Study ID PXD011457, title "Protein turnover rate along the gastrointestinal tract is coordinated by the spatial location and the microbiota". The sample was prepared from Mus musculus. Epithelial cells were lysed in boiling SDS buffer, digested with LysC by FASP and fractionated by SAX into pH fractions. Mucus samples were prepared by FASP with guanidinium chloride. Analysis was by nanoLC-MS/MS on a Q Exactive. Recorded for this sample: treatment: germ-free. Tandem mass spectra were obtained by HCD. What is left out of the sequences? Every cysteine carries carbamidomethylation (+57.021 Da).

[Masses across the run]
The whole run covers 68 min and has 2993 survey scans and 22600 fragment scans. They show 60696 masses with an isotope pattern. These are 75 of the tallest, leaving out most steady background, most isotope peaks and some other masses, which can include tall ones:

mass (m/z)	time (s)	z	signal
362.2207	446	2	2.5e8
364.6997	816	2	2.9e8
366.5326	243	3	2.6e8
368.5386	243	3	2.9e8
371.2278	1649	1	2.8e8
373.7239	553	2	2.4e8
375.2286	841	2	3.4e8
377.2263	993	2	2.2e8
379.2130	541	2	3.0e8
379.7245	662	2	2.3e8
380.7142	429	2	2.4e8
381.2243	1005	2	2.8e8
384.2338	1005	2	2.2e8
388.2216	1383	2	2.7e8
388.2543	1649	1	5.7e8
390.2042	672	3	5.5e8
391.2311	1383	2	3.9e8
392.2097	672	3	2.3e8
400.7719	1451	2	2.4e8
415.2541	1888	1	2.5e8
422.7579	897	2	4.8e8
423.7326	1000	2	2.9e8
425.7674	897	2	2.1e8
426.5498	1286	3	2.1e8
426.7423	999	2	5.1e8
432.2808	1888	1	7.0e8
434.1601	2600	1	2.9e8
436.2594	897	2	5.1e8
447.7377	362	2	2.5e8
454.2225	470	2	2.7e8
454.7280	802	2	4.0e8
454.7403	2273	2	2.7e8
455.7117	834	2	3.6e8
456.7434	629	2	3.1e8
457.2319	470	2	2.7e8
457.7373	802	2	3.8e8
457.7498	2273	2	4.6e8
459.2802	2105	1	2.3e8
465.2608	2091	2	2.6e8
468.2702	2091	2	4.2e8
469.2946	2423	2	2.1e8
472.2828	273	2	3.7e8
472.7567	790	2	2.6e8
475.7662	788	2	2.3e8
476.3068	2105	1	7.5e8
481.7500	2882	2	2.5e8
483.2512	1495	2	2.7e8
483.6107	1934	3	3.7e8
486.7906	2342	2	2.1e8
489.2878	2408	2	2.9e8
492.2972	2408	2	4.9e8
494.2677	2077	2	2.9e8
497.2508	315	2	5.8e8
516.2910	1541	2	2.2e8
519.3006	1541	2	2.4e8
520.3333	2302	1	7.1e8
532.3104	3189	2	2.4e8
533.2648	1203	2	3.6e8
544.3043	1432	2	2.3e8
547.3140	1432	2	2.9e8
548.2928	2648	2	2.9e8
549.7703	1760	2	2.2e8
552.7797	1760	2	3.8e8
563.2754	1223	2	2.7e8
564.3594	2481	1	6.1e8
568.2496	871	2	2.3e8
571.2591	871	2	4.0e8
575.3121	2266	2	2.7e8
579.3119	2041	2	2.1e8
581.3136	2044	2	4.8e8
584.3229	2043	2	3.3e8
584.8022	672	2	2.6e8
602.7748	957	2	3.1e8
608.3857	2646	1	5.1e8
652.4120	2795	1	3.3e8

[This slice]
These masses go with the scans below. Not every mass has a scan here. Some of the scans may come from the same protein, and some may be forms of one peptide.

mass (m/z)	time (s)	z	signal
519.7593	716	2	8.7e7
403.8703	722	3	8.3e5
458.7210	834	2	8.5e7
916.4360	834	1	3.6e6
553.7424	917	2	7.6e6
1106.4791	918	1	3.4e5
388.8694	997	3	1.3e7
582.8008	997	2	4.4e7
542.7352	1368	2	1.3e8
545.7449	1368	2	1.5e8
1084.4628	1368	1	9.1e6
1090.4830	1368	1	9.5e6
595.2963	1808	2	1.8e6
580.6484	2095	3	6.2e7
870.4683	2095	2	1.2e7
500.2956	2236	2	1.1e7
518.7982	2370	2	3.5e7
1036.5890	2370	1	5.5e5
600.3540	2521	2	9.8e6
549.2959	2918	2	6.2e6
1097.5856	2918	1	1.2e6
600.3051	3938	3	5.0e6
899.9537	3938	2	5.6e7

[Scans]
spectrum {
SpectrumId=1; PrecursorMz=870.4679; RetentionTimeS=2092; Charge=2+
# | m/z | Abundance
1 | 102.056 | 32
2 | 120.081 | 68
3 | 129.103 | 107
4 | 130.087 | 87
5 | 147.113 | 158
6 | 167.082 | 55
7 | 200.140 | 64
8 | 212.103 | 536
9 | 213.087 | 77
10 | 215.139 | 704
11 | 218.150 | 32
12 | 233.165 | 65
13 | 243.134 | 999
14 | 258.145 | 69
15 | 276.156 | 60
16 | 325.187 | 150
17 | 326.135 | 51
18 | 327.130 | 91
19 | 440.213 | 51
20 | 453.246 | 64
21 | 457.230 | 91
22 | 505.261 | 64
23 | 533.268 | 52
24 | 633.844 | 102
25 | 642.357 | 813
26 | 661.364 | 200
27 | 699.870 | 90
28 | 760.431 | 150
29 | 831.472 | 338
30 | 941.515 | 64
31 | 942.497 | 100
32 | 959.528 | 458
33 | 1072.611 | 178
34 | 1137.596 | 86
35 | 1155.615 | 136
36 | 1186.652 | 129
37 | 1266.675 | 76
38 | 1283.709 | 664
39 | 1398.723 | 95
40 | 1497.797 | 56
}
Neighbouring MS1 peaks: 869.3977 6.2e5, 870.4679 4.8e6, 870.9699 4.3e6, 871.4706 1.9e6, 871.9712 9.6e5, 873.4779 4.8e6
Peptide candidates:
- LEVDPNIQAVRTQEK: 99%
Protein: Keratin, type II cytoskeletal 8 (Krt8, P11679) (or a close relative)
Interpreted peaks:
* 102.06 = E immonium
* 129.10 = y1-H2O
* 130.09 = y1-NH3
* 147.11 = y1
* 212.10 = internal PN
* 213.09 = internal DP
* 215.14 = a2
* 243.13 = b2
* 258.15 = y2-H2O
* 276.16 = y2
* 325.19 = internal PNI
* 327.13 = internal DPN
* 440.21 = internal DPNI
* 453.25 = internal PNIQ
* 457.23 = b4
* 505.26 = y4
* 633.84 = y11-NH3^2+
* 642.36 = y11^2+
* 661.36 = y5
* 699.87 = y12^2+
* 760.43 = y6
* 831.47 = y7
* 941.52 = y8-H2O
* 942.50 = y8-NH3
* 959.53 = y8
* 1072.61 = y9
* 1186.65 = y10
* 1266.68 = y11-NH3
* 1283.71 = y11
* 1398.72 = y12
* 1497.80 = y13

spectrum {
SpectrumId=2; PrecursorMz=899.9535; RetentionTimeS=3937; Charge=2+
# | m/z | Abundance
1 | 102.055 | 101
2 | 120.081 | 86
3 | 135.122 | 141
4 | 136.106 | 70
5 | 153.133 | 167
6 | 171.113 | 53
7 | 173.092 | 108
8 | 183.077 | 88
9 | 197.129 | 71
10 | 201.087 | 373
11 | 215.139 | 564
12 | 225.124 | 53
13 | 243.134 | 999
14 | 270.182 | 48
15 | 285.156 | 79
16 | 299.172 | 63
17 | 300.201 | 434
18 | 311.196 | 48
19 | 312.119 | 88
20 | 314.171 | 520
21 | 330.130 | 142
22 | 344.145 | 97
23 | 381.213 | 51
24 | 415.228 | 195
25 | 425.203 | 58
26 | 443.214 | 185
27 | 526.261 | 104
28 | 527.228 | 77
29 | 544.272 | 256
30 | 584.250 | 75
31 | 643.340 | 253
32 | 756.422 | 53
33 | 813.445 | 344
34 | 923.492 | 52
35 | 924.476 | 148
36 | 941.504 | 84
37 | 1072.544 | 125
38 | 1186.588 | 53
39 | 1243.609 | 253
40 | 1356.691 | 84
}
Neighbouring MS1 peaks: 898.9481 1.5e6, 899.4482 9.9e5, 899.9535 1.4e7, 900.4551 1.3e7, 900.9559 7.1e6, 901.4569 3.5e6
Peptide candidates:
- LEAELGNMQGLVEDFK[Label:13C(6)]: 99%
Protein: Keratin, type II cytoskeletal 8 (Krt8, P11679) (or a close relative)
Interpreted peaks:
* 102.06 = E immonium
* 120.08 = F immonium
* 135.12 = y1-H2O
* 136.11 = y1-NH3
* 153.13 = y1
* 171.11 = internal LG
* 173.09 = internal EA-CO
* 183.08 = internal EA-H2O
* 201.09 = internal EA
* 215.14 = a2
* 225.12 = b2-H2O
* 243.13 = b2
* 270.18 = internal GLV
* 285.16 = internal LGN
* 299.17 = internal QGL
* 300.20 = y2
* 312.12 = internal EAE-H2O
* 314.17 = b3
* 330.13 = internal EAE
* 344.15 = internal VED
* 415.23 = y3
* 425.20 = b4-H2O
* 443.21 = b4
* 526.26 = y4-H2O
* 544.27 = y4
* 643.34 = y5
* 756.42 = y6
* 813.45 = y7
* 923.49 = y8-H2O
* 924.48 = y8-NH3
* 941.50 = y8
* 1072.54 = y9
* 1186.59 = y10
* 1243.61 = y11
* 1356.69 = y12

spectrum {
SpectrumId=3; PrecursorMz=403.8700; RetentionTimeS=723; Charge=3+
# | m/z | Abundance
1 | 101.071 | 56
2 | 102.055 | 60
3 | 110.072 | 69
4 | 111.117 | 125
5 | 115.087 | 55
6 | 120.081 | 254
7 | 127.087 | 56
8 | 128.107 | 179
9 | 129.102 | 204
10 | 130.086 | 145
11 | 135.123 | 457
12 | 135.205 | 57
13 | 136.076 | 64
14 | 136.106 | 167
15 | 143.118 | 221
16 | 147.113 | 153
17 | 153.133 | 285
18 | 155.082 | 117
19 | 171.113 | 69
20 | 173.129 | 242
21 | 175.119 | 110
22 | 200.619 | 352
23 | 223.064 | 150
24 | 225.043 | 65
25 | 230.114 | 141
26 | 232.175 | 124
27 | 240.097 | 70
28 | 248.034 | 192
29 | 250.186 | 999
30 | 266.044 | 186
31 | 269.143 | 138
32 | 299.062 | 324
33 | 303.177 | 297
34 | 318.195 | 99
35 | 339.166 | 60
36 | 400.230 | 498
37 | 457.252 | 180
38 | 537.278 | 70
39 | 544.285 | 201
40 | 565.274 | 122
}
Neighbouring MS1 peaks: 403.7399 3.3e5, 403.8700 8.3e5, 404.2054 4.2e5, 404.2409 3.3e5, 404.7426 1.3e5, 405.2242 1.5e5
Peptide candidates:
- SSRSFTSGPGAR: 99%
Protein: Keratin, type II cytoskeletal 8 (Krt8, P11679) (or a close relative)
Interpreted peaks:
* 120.08 = F immonium
* 175.12 = y1
* 200.62 = y4^2+
* 303.18 = y3
* 400.23 = y4
* 457.25 = y5
* 537.28 = a5
* 544.29 = y6
* 565.27 = b5

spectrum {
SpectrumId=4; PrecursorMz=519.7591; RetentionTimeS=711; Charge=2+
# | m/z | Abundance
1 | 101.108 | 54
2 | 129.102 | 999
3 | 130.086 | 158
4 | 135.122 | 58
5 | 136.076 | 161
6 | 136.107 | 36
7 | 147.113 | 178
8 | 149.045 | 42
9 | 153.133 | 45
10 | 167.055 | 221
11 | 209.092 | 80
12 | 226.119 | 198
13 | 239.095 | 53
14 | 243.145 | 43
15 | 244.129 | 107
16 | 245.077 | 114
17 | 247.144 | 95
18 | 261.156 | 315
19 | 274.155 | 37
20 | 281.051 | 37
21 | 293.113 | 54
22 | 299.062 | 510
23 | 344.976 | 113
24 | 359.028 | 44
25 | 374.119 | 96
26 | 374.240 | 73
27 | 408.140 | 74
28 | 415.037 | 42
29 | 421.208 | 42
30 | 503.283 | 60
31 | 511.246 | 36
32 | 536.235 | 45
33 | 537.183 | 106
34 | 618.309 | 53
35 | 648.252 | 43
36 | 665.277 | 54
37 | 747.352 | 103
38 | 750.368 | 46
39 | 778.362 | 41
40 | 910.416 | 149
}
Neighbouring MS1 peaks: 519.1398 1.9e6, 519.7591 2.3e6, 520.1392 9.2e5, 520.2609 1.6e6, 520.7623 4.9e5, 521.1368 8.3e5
Peptide candidates:
- KYEDEINK: 99%
Protein: Keratin, type II cytoskeletal 8 (Krt8, P11679) (or a close relative)
Interpreted peaks:
* 101.11 = a1
* 129.10 = y1-H2O
* 130.09 = y1-NH3
* 136.08 = Y immonium
* 147.11 = y1
* 243.15 = y2-H2O
* 244.13 = y2-NH3
* 261.16 = y2
* 274.16 = b2-H2O
* 374.12 = internal EDE
* 374.24 = y3
* 408.14 = internal YED
* 421.21 = b3
* 503.28 = y4
* 511.25 = precursor-NH3^2+
* 536.24 = b4
* 537.18 = internal YEDE
* 618.31 = y5
* 648.25 = b5-NH3
* 665.28 = b5
* 747.35 = y6
* 750.37 = a6
* 778.36 = b6
* 910.42 = y7

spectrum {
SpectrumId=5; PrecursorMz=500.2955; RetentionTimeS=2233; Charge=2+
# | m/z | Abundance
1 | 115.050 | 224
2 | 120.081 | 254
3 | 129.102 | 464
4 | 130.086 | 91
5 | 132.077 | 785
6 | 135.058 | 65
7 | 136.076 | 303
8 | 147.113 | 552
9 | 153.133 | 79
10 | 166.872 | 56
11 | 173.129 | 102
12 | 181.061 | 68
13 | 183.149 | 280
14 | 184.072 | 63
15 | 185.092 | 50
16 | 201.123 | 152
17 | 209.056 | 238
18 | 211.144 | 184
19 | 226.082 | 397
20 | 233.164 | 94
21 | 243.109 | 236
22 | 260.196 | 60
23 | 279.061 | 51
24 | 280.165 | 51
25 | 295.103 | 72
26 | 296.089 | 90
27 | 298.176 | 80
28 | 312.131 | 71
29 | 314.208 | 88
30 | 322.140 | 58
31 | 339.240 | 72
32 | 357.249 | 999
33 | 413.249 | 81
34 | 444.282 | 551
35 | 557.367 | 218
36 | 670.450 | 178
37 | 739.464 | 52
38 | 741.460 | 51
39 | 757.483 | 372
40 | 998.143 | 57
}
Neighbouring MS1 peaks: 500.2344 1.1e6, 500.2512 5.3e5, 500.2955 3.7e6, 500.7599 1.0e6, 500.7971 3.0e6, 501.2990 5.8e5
Peptide candidates:
- NQSLLSPLK: 99%
Protein: Keratin, type II cytoskeletal 8 (Krt8, P11679) (or a close relative)
Interpreted peaks:
* 129.10 = y1-H2O
* 130.09 = y1-NH3
* 147.11 = y1
* 173.13 = internal SL-CO
* 183.15 = internal PL-CO
* 185.09 = internal SP
* 201.12 = internal SL
* 211.14 = internal PL
* 226.08 = b2-NH3
* 243.11 = b2
* 260.20 = y2
* 280.17 = internal LSP-H2O
* 298.18 = internal LSP
* 312.13 = b3-H2O
* 314.21 = internal SLL
* 339.24 = y3-H2O
* 357.25 = y3
* 444.28 = y4
* 557.37 = y5
* 670.45 = y6
* 757.48 = y7

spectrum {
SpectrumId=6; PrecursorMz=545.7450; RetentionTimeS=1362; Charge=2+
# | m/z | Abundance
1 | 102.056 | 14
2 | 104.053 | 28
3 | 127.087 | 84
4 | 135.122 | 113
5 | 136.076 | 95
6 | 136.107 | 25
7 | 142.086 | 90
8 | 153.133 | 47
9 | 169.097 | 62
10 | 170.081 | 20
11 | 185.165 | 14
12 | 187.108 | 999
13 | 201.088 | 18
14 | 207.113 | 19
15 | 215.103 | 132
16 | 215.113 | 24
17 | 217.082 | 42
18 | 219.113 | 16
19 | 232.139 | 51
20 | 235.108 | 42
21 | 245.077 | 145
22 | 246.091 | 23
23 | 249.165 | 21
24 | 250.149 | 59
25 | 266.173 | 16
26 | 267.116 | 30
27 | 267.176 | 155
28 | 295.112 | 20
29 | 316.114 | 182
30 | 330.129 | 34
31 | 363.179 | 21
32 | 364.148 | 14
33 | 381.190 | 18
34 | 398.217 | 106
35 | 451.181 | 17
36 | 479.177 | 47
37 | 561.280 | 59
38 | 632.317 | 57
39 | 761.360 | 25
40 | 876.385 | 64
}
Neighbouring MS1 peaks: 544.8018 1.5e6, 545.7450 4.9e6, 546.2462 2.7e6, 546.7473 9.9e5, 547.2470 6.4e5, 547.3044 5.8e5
Peptide candidates:
- DVDEAYMNK[Label:13C(6)]: 99%
Protein: Keratin, type II cytoskeletal 8 (Krt8, P11679) (or a close relative)
Interpreted peaks:
* 102.06 = E immonium
* 104.05 = M immonium
* 135.12 = y1-H2O
* 136.08 = Y immonium
* 136.11 = y1-NH3
* 153.13 = y1
* 187.11 = a2
* 201.09 = internal EA
* 207.11 = internal AY-CO
* 215.10 = b2
* 217.08 = internal DE-CO
* 235.11 = internal AY
* 245.08 = internal DE
* 246.09 = internal MN
* 249.17 = y2-H2O
* 250.15 = y2-NH3
* 267.12 = internal YM-CO
* 267.18 = y2
* 295.11 = internal YM
* 316.11 = internal DEA
* 330.13 = b3
* 364.15 = internal EAY
* 398.22 = y3
* 479.18 = internal DEAY
* 561.28 = y4
* 632.32 = y5
* 761.36 = y6
* 876.39 = y7

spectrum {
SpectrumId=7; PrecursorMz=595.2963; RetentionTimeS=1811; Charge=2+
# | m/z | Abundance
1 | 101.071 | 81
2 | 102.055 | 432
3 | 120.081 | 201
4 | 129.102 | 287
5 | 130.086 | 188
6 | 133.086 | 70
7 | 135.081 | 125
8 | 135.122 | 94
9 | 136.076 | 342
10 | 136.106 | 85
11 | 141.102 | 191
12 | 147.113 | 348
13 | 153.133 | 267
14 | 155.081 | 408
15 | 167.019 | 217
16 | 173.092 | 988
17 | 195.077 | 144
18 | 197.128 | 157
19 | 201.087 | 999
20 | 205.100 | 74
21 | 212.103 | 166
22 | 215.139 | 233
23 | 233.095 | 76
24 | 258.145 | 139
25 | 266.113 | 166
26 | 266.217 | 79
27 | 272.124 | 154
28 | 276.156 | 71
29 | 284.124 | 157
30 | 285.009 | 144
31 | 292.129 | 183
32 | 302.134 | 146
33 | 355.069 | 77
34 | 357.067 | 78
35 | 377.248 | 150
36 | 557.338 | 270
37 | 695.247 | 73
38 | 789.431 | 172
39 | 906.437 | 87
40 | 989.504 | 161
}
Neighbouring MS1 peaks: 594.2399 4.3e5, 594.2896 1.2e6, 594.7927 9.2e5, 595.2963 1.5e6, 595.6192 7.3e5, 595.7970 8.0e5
Peptide candidates:
- AEAETMYQIK[Label:13C(6)]: 99%
Protein: Keratin, type II cytoskeletal 8 (Krt8, P11679) (or a close relative)
Interpreted peaks:
* 101.07 = Q immonium
* 102.06 = E immonium
* 135.12 = y1-H2O
* 136.08 = Y immonium
* 136.11 = y1-NH3
* 153.13 = y1
* 173.09 = a2
* 201.09 = b2
* 205.10 = internal TM-CO
* 233.10 = internal TM
* 266.22 = y2
* 272.12 = b3
* 284.12 = internal AET-H2O
* 292.13 = internal YQ
* 302.13 = internal AET
* 377.25 = y3-NH3
* 557.34 = y4
* 789.43 = y6
* 989.50 = y8

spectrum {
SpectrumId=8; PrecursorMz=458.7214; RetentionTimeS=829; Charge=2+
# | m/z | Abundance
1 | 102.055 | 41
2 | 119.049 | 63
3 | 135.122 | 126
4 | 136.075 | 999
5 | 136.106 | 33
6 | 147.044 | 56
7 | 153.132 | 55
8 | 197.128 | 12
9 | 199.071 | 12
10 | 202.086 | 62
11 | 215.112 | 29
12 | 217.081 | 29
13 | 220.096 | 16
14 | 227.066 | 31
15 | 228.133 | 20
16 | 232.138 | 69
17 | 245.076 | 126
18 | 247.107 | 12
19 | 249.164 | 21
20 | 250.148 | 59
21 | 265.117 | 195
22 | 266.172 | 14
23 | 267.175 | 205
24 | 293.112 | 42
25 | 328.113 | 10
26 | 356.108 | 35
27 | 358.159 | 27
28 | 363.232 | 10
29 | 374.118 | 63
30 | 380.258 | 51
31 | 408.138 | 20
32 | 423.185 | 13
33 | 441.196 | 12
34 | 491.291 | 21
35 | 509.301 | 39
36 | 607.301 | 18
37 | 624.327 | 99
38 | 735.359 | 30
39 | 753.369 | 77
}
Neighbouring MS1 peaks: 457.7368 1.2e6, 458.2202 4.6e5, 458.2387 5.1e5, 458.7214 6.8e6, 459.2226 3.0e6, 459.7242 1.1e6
Peptide candidates:
- YEDEINK[Label:13C(6)]: 99%
Protein: Keratin, type II cytoskeletal 8 (Krt8, P11679) (or a close relative)
Interpreted peaks:
* 102.06 = E immonium
* 135.12 = y1-H2O
* 136.08 = Y immonium
* 136.11 = y1-NH3
* 153.13 = y1
* 217.08 = internal ED-CO
* 227.07 = internal ED-H2O
* 228.13 = internal IN
* 245.08 = internal ED
* 249.16 = y2-H2O
* 250.15 = y2-NH3
* 265.12 = a2
* 267.18 = y2
* 293.11 = b2
* 356.11 = internal EDE-H2O
* 358.16 = internal DEI
* 363.23 = y3-NH3
* 374.12 = internal EDE
* 380.26 = y3
* 408.14 = b3
* 491.29 = y4-H2O
* 509.30 = y4
* 607.30 = y5-NH3
* 624.33 = y5
* 735.36 = y6-H2O
* 753.37 = y6

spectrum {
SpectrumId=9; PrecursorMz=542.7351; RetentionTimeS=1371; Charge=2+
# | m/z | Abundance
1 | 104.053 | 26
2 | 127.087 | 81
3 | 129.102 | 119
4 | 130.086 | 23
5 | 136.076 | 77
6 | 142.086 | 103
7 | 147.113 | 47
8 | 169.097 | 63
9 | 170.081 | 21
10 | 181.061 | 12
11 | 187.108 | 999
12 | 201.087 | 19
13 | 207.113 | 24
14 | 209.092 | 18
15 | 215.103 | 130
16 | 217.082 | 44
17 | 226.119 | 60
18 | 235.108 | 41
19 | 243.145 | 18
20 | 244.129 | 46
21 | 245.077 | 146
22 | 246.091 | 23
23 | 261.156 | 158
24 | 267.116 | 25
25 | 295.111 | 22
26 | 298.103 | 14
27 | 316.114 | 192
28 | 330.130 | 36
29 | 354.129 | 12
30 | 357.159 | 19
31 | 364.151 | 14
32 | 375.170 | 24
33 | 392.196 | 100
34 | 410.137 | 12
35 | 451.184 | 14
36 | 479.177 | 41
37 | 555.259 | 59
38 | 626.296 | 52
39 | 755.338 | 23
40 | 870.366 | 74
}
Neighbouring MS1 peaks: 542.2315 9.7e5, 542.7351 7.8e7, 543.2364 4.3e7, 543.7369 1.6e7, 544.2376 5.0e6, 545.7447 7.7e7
Relative to scan 6, this peptide measures about 6.02 Da lighter. The peaks in common include scan 6's b2 and b3. Shifted by that mass: scan 6's y1 to 147.11, y2 to 261.16, y3 to 392.20, y4 to 555.26, y5 to 626.30.
Peptide candidates:
- DVDEAYMNK: 99%
Protein: Keratin, type II cytoskeletal 8 (Krt8, P11679) (or a close relative)
Interpreted peaks:
* 104.05 = M immonium
* 129.10 = y1-H2O
* 130.09 = y1-NH3
* 136.08 = Y immonium
* 147.11 = y1
* 187.11 = a2
* 201.09 = internal EA
* 207.11 = internal AY-CO
* 215.10 = b2
* 217.08 = internal DE-CO
* 235.11 = internal AY
* 243.15 = y2-H2O
* 244.13 = y2-NH3
* 245.08 = internal DE
* 246.09 = internal MN
* 261.16 = y2
* 267.12 = internal YM-CO
* 295.11 = internal YM
* 298.10 = internal DEA-H2O
* 316.11 = internal DEA
* 330.13 = b3
* 364.15 = internal EAY
* 375.17 = y3-NH3
* 392.20 = y3
* 479.18 = internal DEAY
* 555.26 = y4
* 626.30 = y5
* 755.34 = y6
* 870.37 = y7

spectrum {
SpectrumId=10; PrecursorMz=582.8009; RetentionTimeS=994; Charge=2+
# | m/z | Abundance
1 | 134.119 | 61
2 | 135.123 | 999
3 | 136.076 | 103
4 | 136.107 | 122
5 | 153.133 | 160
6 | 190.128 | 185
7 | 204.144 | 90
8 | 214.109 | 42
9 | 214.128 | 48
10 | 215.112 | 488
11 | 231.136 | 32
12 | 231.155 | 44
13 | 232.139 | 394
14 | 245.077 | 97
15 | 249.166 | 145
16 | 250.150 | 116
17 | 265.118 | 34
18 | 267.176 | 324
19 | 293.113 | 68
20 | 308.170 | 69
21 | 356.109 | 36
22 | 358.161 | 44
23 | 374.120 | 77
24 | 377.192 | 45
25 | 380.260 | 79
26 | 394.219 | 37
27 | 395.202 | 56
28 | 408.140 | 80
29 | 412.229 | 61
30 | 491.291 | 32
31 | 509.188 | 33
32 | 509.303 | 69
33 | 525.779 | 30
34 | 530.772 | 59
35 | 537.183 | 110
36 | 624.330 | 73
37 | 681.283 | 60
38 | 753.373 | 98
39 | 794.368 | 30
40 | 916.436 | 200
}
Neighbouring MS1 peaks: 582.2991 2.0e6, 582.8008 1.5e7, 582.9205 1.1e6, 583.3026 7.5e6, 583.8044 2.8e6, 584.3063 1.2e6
Relative to scan 8, the neutral mass is about 248.16 Da heavier. Shared peaks include that scan's y1, y2, y3, y4, y5 and y6.
Peptide candidates:
- NK[Label:13C(6)]YEDEINK[Label:13C(6)]: 99%
Protein: Keratin, type II cytoskeletal 8 (Krt8, P11679) (or a close relative)
Interpreted peaks:
* 135.12 = y1-H2O
* 136.08 = Y immonium
* 136.11 = y1-NH3
* 153.13 = y1
* 231.16 = b2-H2O
* 232.14 = b2-NH3
* 245.08 = internal ED
* 249.17 = b2
* 250.15 = y2-NH3
* 265.12 = internal YE-CO
* 267.18 = y2
* 293.11 = internal YE
* 356.11 = internal EDE-H2O
* 358.16 = internal DEI
* 374.12 = internal EDE
* 377.19 = y6^2+
* 380.26 = y3
* 394.22 = b3-H2O
* 395.20 = b3-NH3
* 408.14 = internal YED
* 412.23 = b3
* 491.29 = y4-H2O
* 509.30 = y4
* 525.78 = y8^2+
* 537.18 = internal YEDE
* 624.33 = y5
* 753.37 = y6
* 916.44 = y7

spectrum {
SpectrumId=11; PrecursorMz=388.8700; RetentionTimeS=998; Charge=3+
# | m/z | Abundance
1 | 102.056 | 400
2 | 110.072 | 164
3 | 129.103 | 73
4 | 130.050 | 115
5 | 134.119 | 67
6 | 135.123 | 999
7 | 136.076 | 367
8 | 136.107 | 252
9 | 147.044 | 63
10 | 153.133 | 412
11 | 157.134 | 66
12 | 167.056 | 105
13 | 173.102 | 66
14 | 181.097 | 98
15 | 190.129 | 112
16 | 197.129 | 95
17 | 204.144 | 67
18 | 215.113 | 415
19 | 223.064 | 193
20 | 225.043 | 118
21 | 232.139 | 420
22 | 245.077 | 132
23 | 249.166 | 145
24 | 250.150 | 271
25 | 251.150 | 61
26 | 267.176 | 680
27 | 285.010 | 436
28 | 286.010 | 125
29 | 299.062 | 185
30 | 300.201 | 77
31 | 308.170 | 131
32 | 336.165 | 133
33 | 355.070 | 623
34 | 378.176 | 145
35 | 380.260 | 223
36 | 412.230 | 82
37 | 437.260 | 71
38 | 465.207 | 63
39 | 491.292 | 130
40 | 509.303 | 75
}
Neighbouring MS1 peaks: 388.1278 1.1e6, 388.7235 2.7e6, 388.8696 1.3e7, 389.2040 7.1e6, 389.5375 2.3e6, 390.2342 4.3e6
Same neutral mass as scan 10, at another charge and at about the same time. Shared peaks include scan 10's b2, b3, y1, y2, y3 and y4.
Peptide candidates:
- NK[Label:13C(6)]YEDEINK[Label:13C(6)]: 99%
Protein: Keratin, type II cytoskeletal 8 (Krt8, P11679) (or a close relative)
Interpreted peaks:
* 102.06 = E immonium
* 135.12 = y1-H2O
* 136.08 = Y immonium
* 136.11 = y1-NH3
* 153.13 = y1
* 232.14 = b2-NH3
* 249.17 = b2
* 250.15 = y2-NH3
* 267.18 = y2
* 380.26 = y3
* 412.23 = b3
* 491.29 = y4-H2O
* 509.30 = y4

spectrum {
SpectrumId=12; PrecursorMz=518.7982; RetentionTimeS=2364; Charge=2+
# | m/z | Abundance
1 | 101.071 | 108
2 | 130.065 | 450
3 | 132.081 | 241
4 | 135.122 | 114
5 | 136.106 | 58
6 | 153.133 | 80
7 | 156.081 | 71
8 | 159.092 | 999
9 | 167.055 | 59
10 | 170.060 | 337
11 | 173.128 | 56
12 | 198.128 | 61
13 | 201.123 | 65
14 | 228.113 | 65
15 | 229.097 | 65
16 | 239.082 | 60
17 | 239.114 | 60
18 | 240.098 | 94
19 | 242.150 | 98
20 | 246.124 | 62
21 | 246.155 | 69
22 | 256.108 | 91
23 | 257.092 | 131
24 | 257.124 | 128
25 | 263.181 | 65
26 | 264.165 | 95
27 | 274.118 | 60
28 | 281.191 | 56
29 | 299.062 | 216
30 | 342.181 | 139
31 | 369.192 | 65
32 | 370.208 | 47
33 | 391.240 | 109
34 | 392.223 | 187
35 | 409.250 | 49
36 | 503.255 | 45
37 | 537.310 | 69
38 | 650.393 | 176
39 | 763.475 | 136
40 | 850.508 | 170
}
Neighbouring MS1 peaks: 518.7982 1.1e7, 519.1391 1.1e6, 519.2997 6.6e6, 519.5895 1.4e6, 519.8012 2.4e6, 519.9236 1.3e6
Peptide candidates:
- WSLLQQQK[Label:13C(6)]: 99%
Protein: Keratin, type II cytoskeletal 8 (Krt8, P11679) (or a close relative)
Interpreted peaks:
* 101.07 = Q immonium
* 135.12 = y1-H2O
* 136.11 = y1-NH3
* 153.13 = y1
* 159.09 = W immonium
* 173.13 = internal SL-CO
* 201.12 = internal SL
* 242.15 = internal LQ
* 246.12 = a2
* 256.11 = b2-H2O
* 257.12 = internal QQ
* 263.18 = y2-H2O
* 264.17 = y2-NH3
* 274.12 = b2
* 281.19 = y2
* 369.19 = b3-H2O
* 370.21 = internal LQQ
* 391.24 = y3-H2O
* 392.22 = y3-NH3
* 409.25 = y3
* 537.31 = y4
* 650.39 = y5
* 763.48 = y6
* 850.51 = y7

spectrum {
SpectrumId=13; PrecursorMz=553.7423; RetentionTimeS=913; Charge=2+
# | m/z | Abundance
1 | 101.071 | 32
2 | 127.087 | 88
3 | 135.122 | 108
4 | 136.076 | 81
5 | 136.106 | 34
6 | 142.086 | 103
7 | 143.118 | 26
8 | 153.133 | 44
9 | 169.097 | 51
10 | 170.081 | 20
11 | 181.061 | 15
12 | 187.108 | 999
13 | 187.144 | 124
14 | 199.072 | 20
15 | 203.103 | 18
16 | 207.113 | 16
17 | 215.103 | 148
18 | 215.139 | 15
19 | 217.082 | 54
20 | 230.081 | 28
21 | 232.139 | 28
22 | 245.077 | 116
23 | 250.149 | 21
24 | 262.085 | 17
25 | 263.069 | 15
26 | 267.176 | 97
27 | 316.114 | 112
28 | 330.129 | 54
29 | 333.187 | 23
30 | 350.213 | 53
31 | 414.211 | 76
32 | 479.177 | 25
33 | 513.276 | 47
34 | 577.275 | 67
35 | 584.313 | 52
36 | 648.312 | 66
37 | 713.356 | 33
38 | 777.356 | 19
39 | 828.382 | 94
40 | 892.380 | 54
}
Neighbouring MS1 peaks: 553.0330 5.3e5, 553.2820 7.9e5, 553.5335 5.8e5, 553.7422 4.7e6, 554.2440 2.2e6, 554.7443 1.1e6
Relative to scan 6, this peptide measures about 15.99 Da heavier. Recurring here: that scan's b2, b3, y1 and y2. Shifted by that mass: scan 6's y3 to 414.21, y4 to 577.28, y5 to 648.31, y6 to 777.36, y7 to 892.38.
Peptide candidates:
- DVDEAYM[Oxidation]NK[Label:13C(6)]: 99%
Protein: Keratin, type II cytoskeletal 8 (Krt8, P11679) (or a close relative)
Interpreted peaks:
* 135.12 = y1-H2O
* 136.08 = Y immonium
* 136.11 = y1-NH3
* 153.13 = y1
* 187.11 = a2
* 215.10 = b2
* 217.08 = internal DE-CO
* 245.08 = internal DE
* 250.15 = y2-NH3
* 262.09 = internal M[Oxidation]N
* 267.18 = y2
* 316.11 = internal DEA
* 330.13 = b3
* 350.21 = y3-CH4SO
* 414.21 = y3
* 479.18 = internal DEAY
* 513.28 = y4-CH4SO
* 577.28 = y4
* 584.31 = y5-CH4SO
* 648.31 = y5
* 713.36 = y6-CH4SO
* 777.36 = y6
* 828.38 = y7-CH4SO
* 892.38 = y7

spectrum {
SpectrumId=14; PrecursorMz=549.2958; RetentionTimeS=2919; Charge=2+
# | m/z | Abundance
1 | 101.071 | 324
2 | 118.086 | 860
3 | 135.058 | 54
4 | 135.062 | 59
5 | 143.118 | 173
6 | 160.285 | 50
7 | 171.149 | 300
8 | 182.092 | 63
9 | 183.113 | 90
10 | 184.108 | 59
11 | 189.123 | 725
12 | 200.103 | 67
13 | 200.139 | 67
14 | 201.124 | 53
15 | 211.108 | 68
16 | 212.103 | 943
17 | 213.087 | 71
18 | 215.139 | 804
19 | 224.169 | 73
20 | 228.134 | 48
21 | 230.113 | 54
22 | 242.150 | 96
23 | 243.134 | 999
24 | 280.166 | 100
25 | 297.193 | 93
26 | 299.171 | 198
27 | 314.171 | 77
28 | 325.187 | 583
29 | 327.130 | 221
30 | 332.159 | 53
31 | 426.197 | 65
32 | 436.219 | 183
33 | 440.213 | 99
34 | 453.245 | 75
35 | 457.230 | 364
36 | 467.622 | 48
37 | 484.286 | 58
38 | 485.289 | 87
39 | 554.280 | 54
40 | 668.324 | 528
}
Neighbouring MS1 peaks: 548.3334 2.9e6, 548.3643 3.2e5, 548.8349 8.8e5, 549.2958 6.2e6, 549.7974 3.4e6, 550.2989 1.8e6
Relative to scan 1, this peptide measures about 642.34 Da lighter. Shared peaks include that scan's b2 and b4. Moved by the same mass: scan 1's y6 to 118.09 (y1 here), y7 to 189.12 (y2 here).
Peptide candidates:
- LEVDPNIQAV: 99%
Protein: Keratin, type II cytoskeletal 8 (Krt8, P11679) (or a close relative)
Interpreted peaks:
* 101.07 = Q immonium
* 118.09 = y1
* 184.11 = internal PN-CO
* 189.12 = y2
* 200.10 = internal QA
* 200.14 = internal NI-CO
* 212.10 = internal PN
* 213.09 = internal DP
* 215.14 = a2
* 228.13 = internal NI
* 242.15 = internal IQ
* 243.13 = b2
* 299.17 = y3-H2O
* 325.19 = internal PNI
* 327.13 = internal DPN
* 426.20 = internal VDPN
* 440.21 = internal DPNI
* 453.25 = internal PNIQ
* 457.23 = b4
* 554.28 = b5
* 668.32 = b6

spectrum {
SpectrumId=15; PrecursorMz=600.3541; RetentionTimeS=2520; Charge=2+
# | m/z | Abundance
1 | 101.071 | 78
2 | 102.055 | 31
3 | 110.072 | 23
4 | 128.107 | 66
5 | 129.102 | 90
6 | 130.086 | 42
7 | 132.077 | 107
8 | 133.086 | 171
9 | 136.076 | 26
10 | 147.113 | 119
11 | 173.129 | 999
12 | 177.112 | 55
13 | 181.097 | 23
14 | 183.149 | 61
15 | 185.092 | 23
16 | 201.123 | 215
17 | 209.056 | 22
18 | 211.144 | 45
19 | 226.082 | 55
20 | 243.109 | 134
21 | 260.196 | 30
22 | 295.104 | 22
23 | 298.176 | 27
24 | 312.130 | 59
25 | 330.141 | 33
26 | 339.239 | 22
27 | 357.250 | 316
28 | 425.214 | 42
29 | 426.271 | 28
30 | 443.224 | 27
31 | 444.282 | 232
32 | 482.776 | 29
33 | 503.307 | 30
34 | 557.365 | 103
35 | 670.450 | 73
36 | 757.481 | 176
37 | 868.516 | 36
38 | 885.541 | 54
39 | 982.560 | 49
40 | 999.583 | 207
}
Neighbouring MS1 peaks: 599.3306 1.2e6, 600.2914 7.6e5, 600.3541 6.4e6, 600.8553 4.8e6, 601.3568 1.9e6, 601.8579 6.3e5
Against scan 5, the neutral mass is about 200.12 Da heavier. The peaks in common include that scan's y1, y2, y3, y4, y5, y6 and y7. Moved by the same mass: scan 5's b2 to 443.22 (b4 here).
Peptide candidates:
- TVNQSLLSPLK: 99%
Protein: Keratin, type II cytoskeletal 8 (Krt8, P11679) (or a close relative)
Interpreted peaks:
* 101.07 = Q immonium
* 129.10 = y1-H2O
* 130.09 = y1-NH3
* 147.11 = y1
* 173.13 = a2
* 183.15 = internal PL-CO
* 185.09 = internal SP
* 201.12 = b2
* 211.14 = internal PL
* 243.11 = internal NQ
* 260.20 = y2
* 298.18 = internal LSP
* 312.13 = internal NQS-H2O
* 330.14 = internal NQS
* 339.24 = y3-H2O
* 357.25 = y3
* 425.21 = b4-H2O
* 426.27 = y4-H2O
* 443.22 = b4
* 444.28 = y4
* 557.37 = y5
* 670.45 = y6
* 757.48 = y7
* 868.52 = y8-NH3
* 885.54 = y8
* 982.56 = y9-NH3
* 999.58 = y9

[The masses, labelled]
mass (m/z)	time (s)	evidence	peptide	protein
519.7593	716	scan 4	KYEDEINK	Krt8 (or a close relative)
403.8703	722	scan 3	SSRSFTSGPGAR	Krt8 (or a close relative)
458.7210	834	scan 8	YEDEINK[Label:13C(6)]	Krt8 (or a close relative)
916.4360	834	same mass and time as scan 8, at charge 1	YEDEINK[Label:13C(6)]	Krt8 (or a close relative)
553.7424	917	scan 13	DVDEAYM[Oxidation]NK[Label:13C(6)]	Krt8 (or a close relative)
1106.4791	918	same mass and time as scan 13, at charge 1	DVDEAYM[Oxidation]NK[Label:13C(6)]	Krt8 (or a close relative)
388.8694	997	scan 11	NK[Label:13C(6)]YEDEINK[Label:13C(6)]	Krt8 (or a close relative)
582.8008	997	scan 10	NK[Label:13C(6)]YEDEINK[Label:13C(6)]	Krt8 (or a close relative)
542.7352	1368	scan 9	DVDEAYMNK	Krt8 (or a close relative)
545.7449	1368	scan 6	DVDEAYMNK[Label:13C(6)]	Krt8 (or a close relative)
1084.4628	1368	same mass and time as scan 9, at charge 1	DVDEAYMNK	Krt8 (or a close relative)
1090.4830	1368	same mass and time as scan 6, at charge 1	DVDEAYMNK[Label:13C(6)]	Krt8 (or a close relative)
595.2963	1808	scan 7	AEAETMYQIK[Label:13C(6)]	Krt8 (or a close relative)
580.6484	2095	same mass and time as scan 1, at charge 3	LEVDPNIQAVRTQEK	Krt8 (or a close relative)
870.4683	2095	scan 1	LEVDPNIQAVRTQEK	Krt8 (or a close relative)
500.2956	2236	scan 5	NQSLLSPLK	Krt8 (or a close relative)
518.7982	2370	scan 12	WSLLQQQK[Label:13C(6)]	Krt8 (or a close relative)
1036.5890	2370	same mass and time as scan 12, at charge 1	WSLLQQQK[Label:13C(6)]	Krt8 (or a close relative)
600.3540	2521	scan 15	TVNQSLLSPLK	Krt8 (or a close relative)
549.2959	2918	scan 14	LEVDPNIQAV	Krt8 (or a close relative)
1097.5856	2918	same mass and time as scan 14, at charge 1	LEVDPNIQAV	Krt8 (or a close relative)
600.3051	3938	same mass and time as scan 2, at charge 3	LEAELGNMQGLVEDFK[Label:13C(6)]	Krt8 (or a close relative)
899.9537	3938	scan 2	LEAELGNMQGLVEDFK[Label:13C(6)]	Krt8 (or a close relative)

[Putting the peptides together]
- Scans 1, 2, 3, 4, 5, 6, 7, 8, 9, 10, 11, 12, 13, 14 and 15: 12 peptides of Keratin, type II cytoskeletal 8 (Krt8, P11679). These scans cover residues 21-32, 73-98, 129-136, 167-191, 205-213 and 282-291 of its 490 residues. 3 of the peptides could also come from a close relative.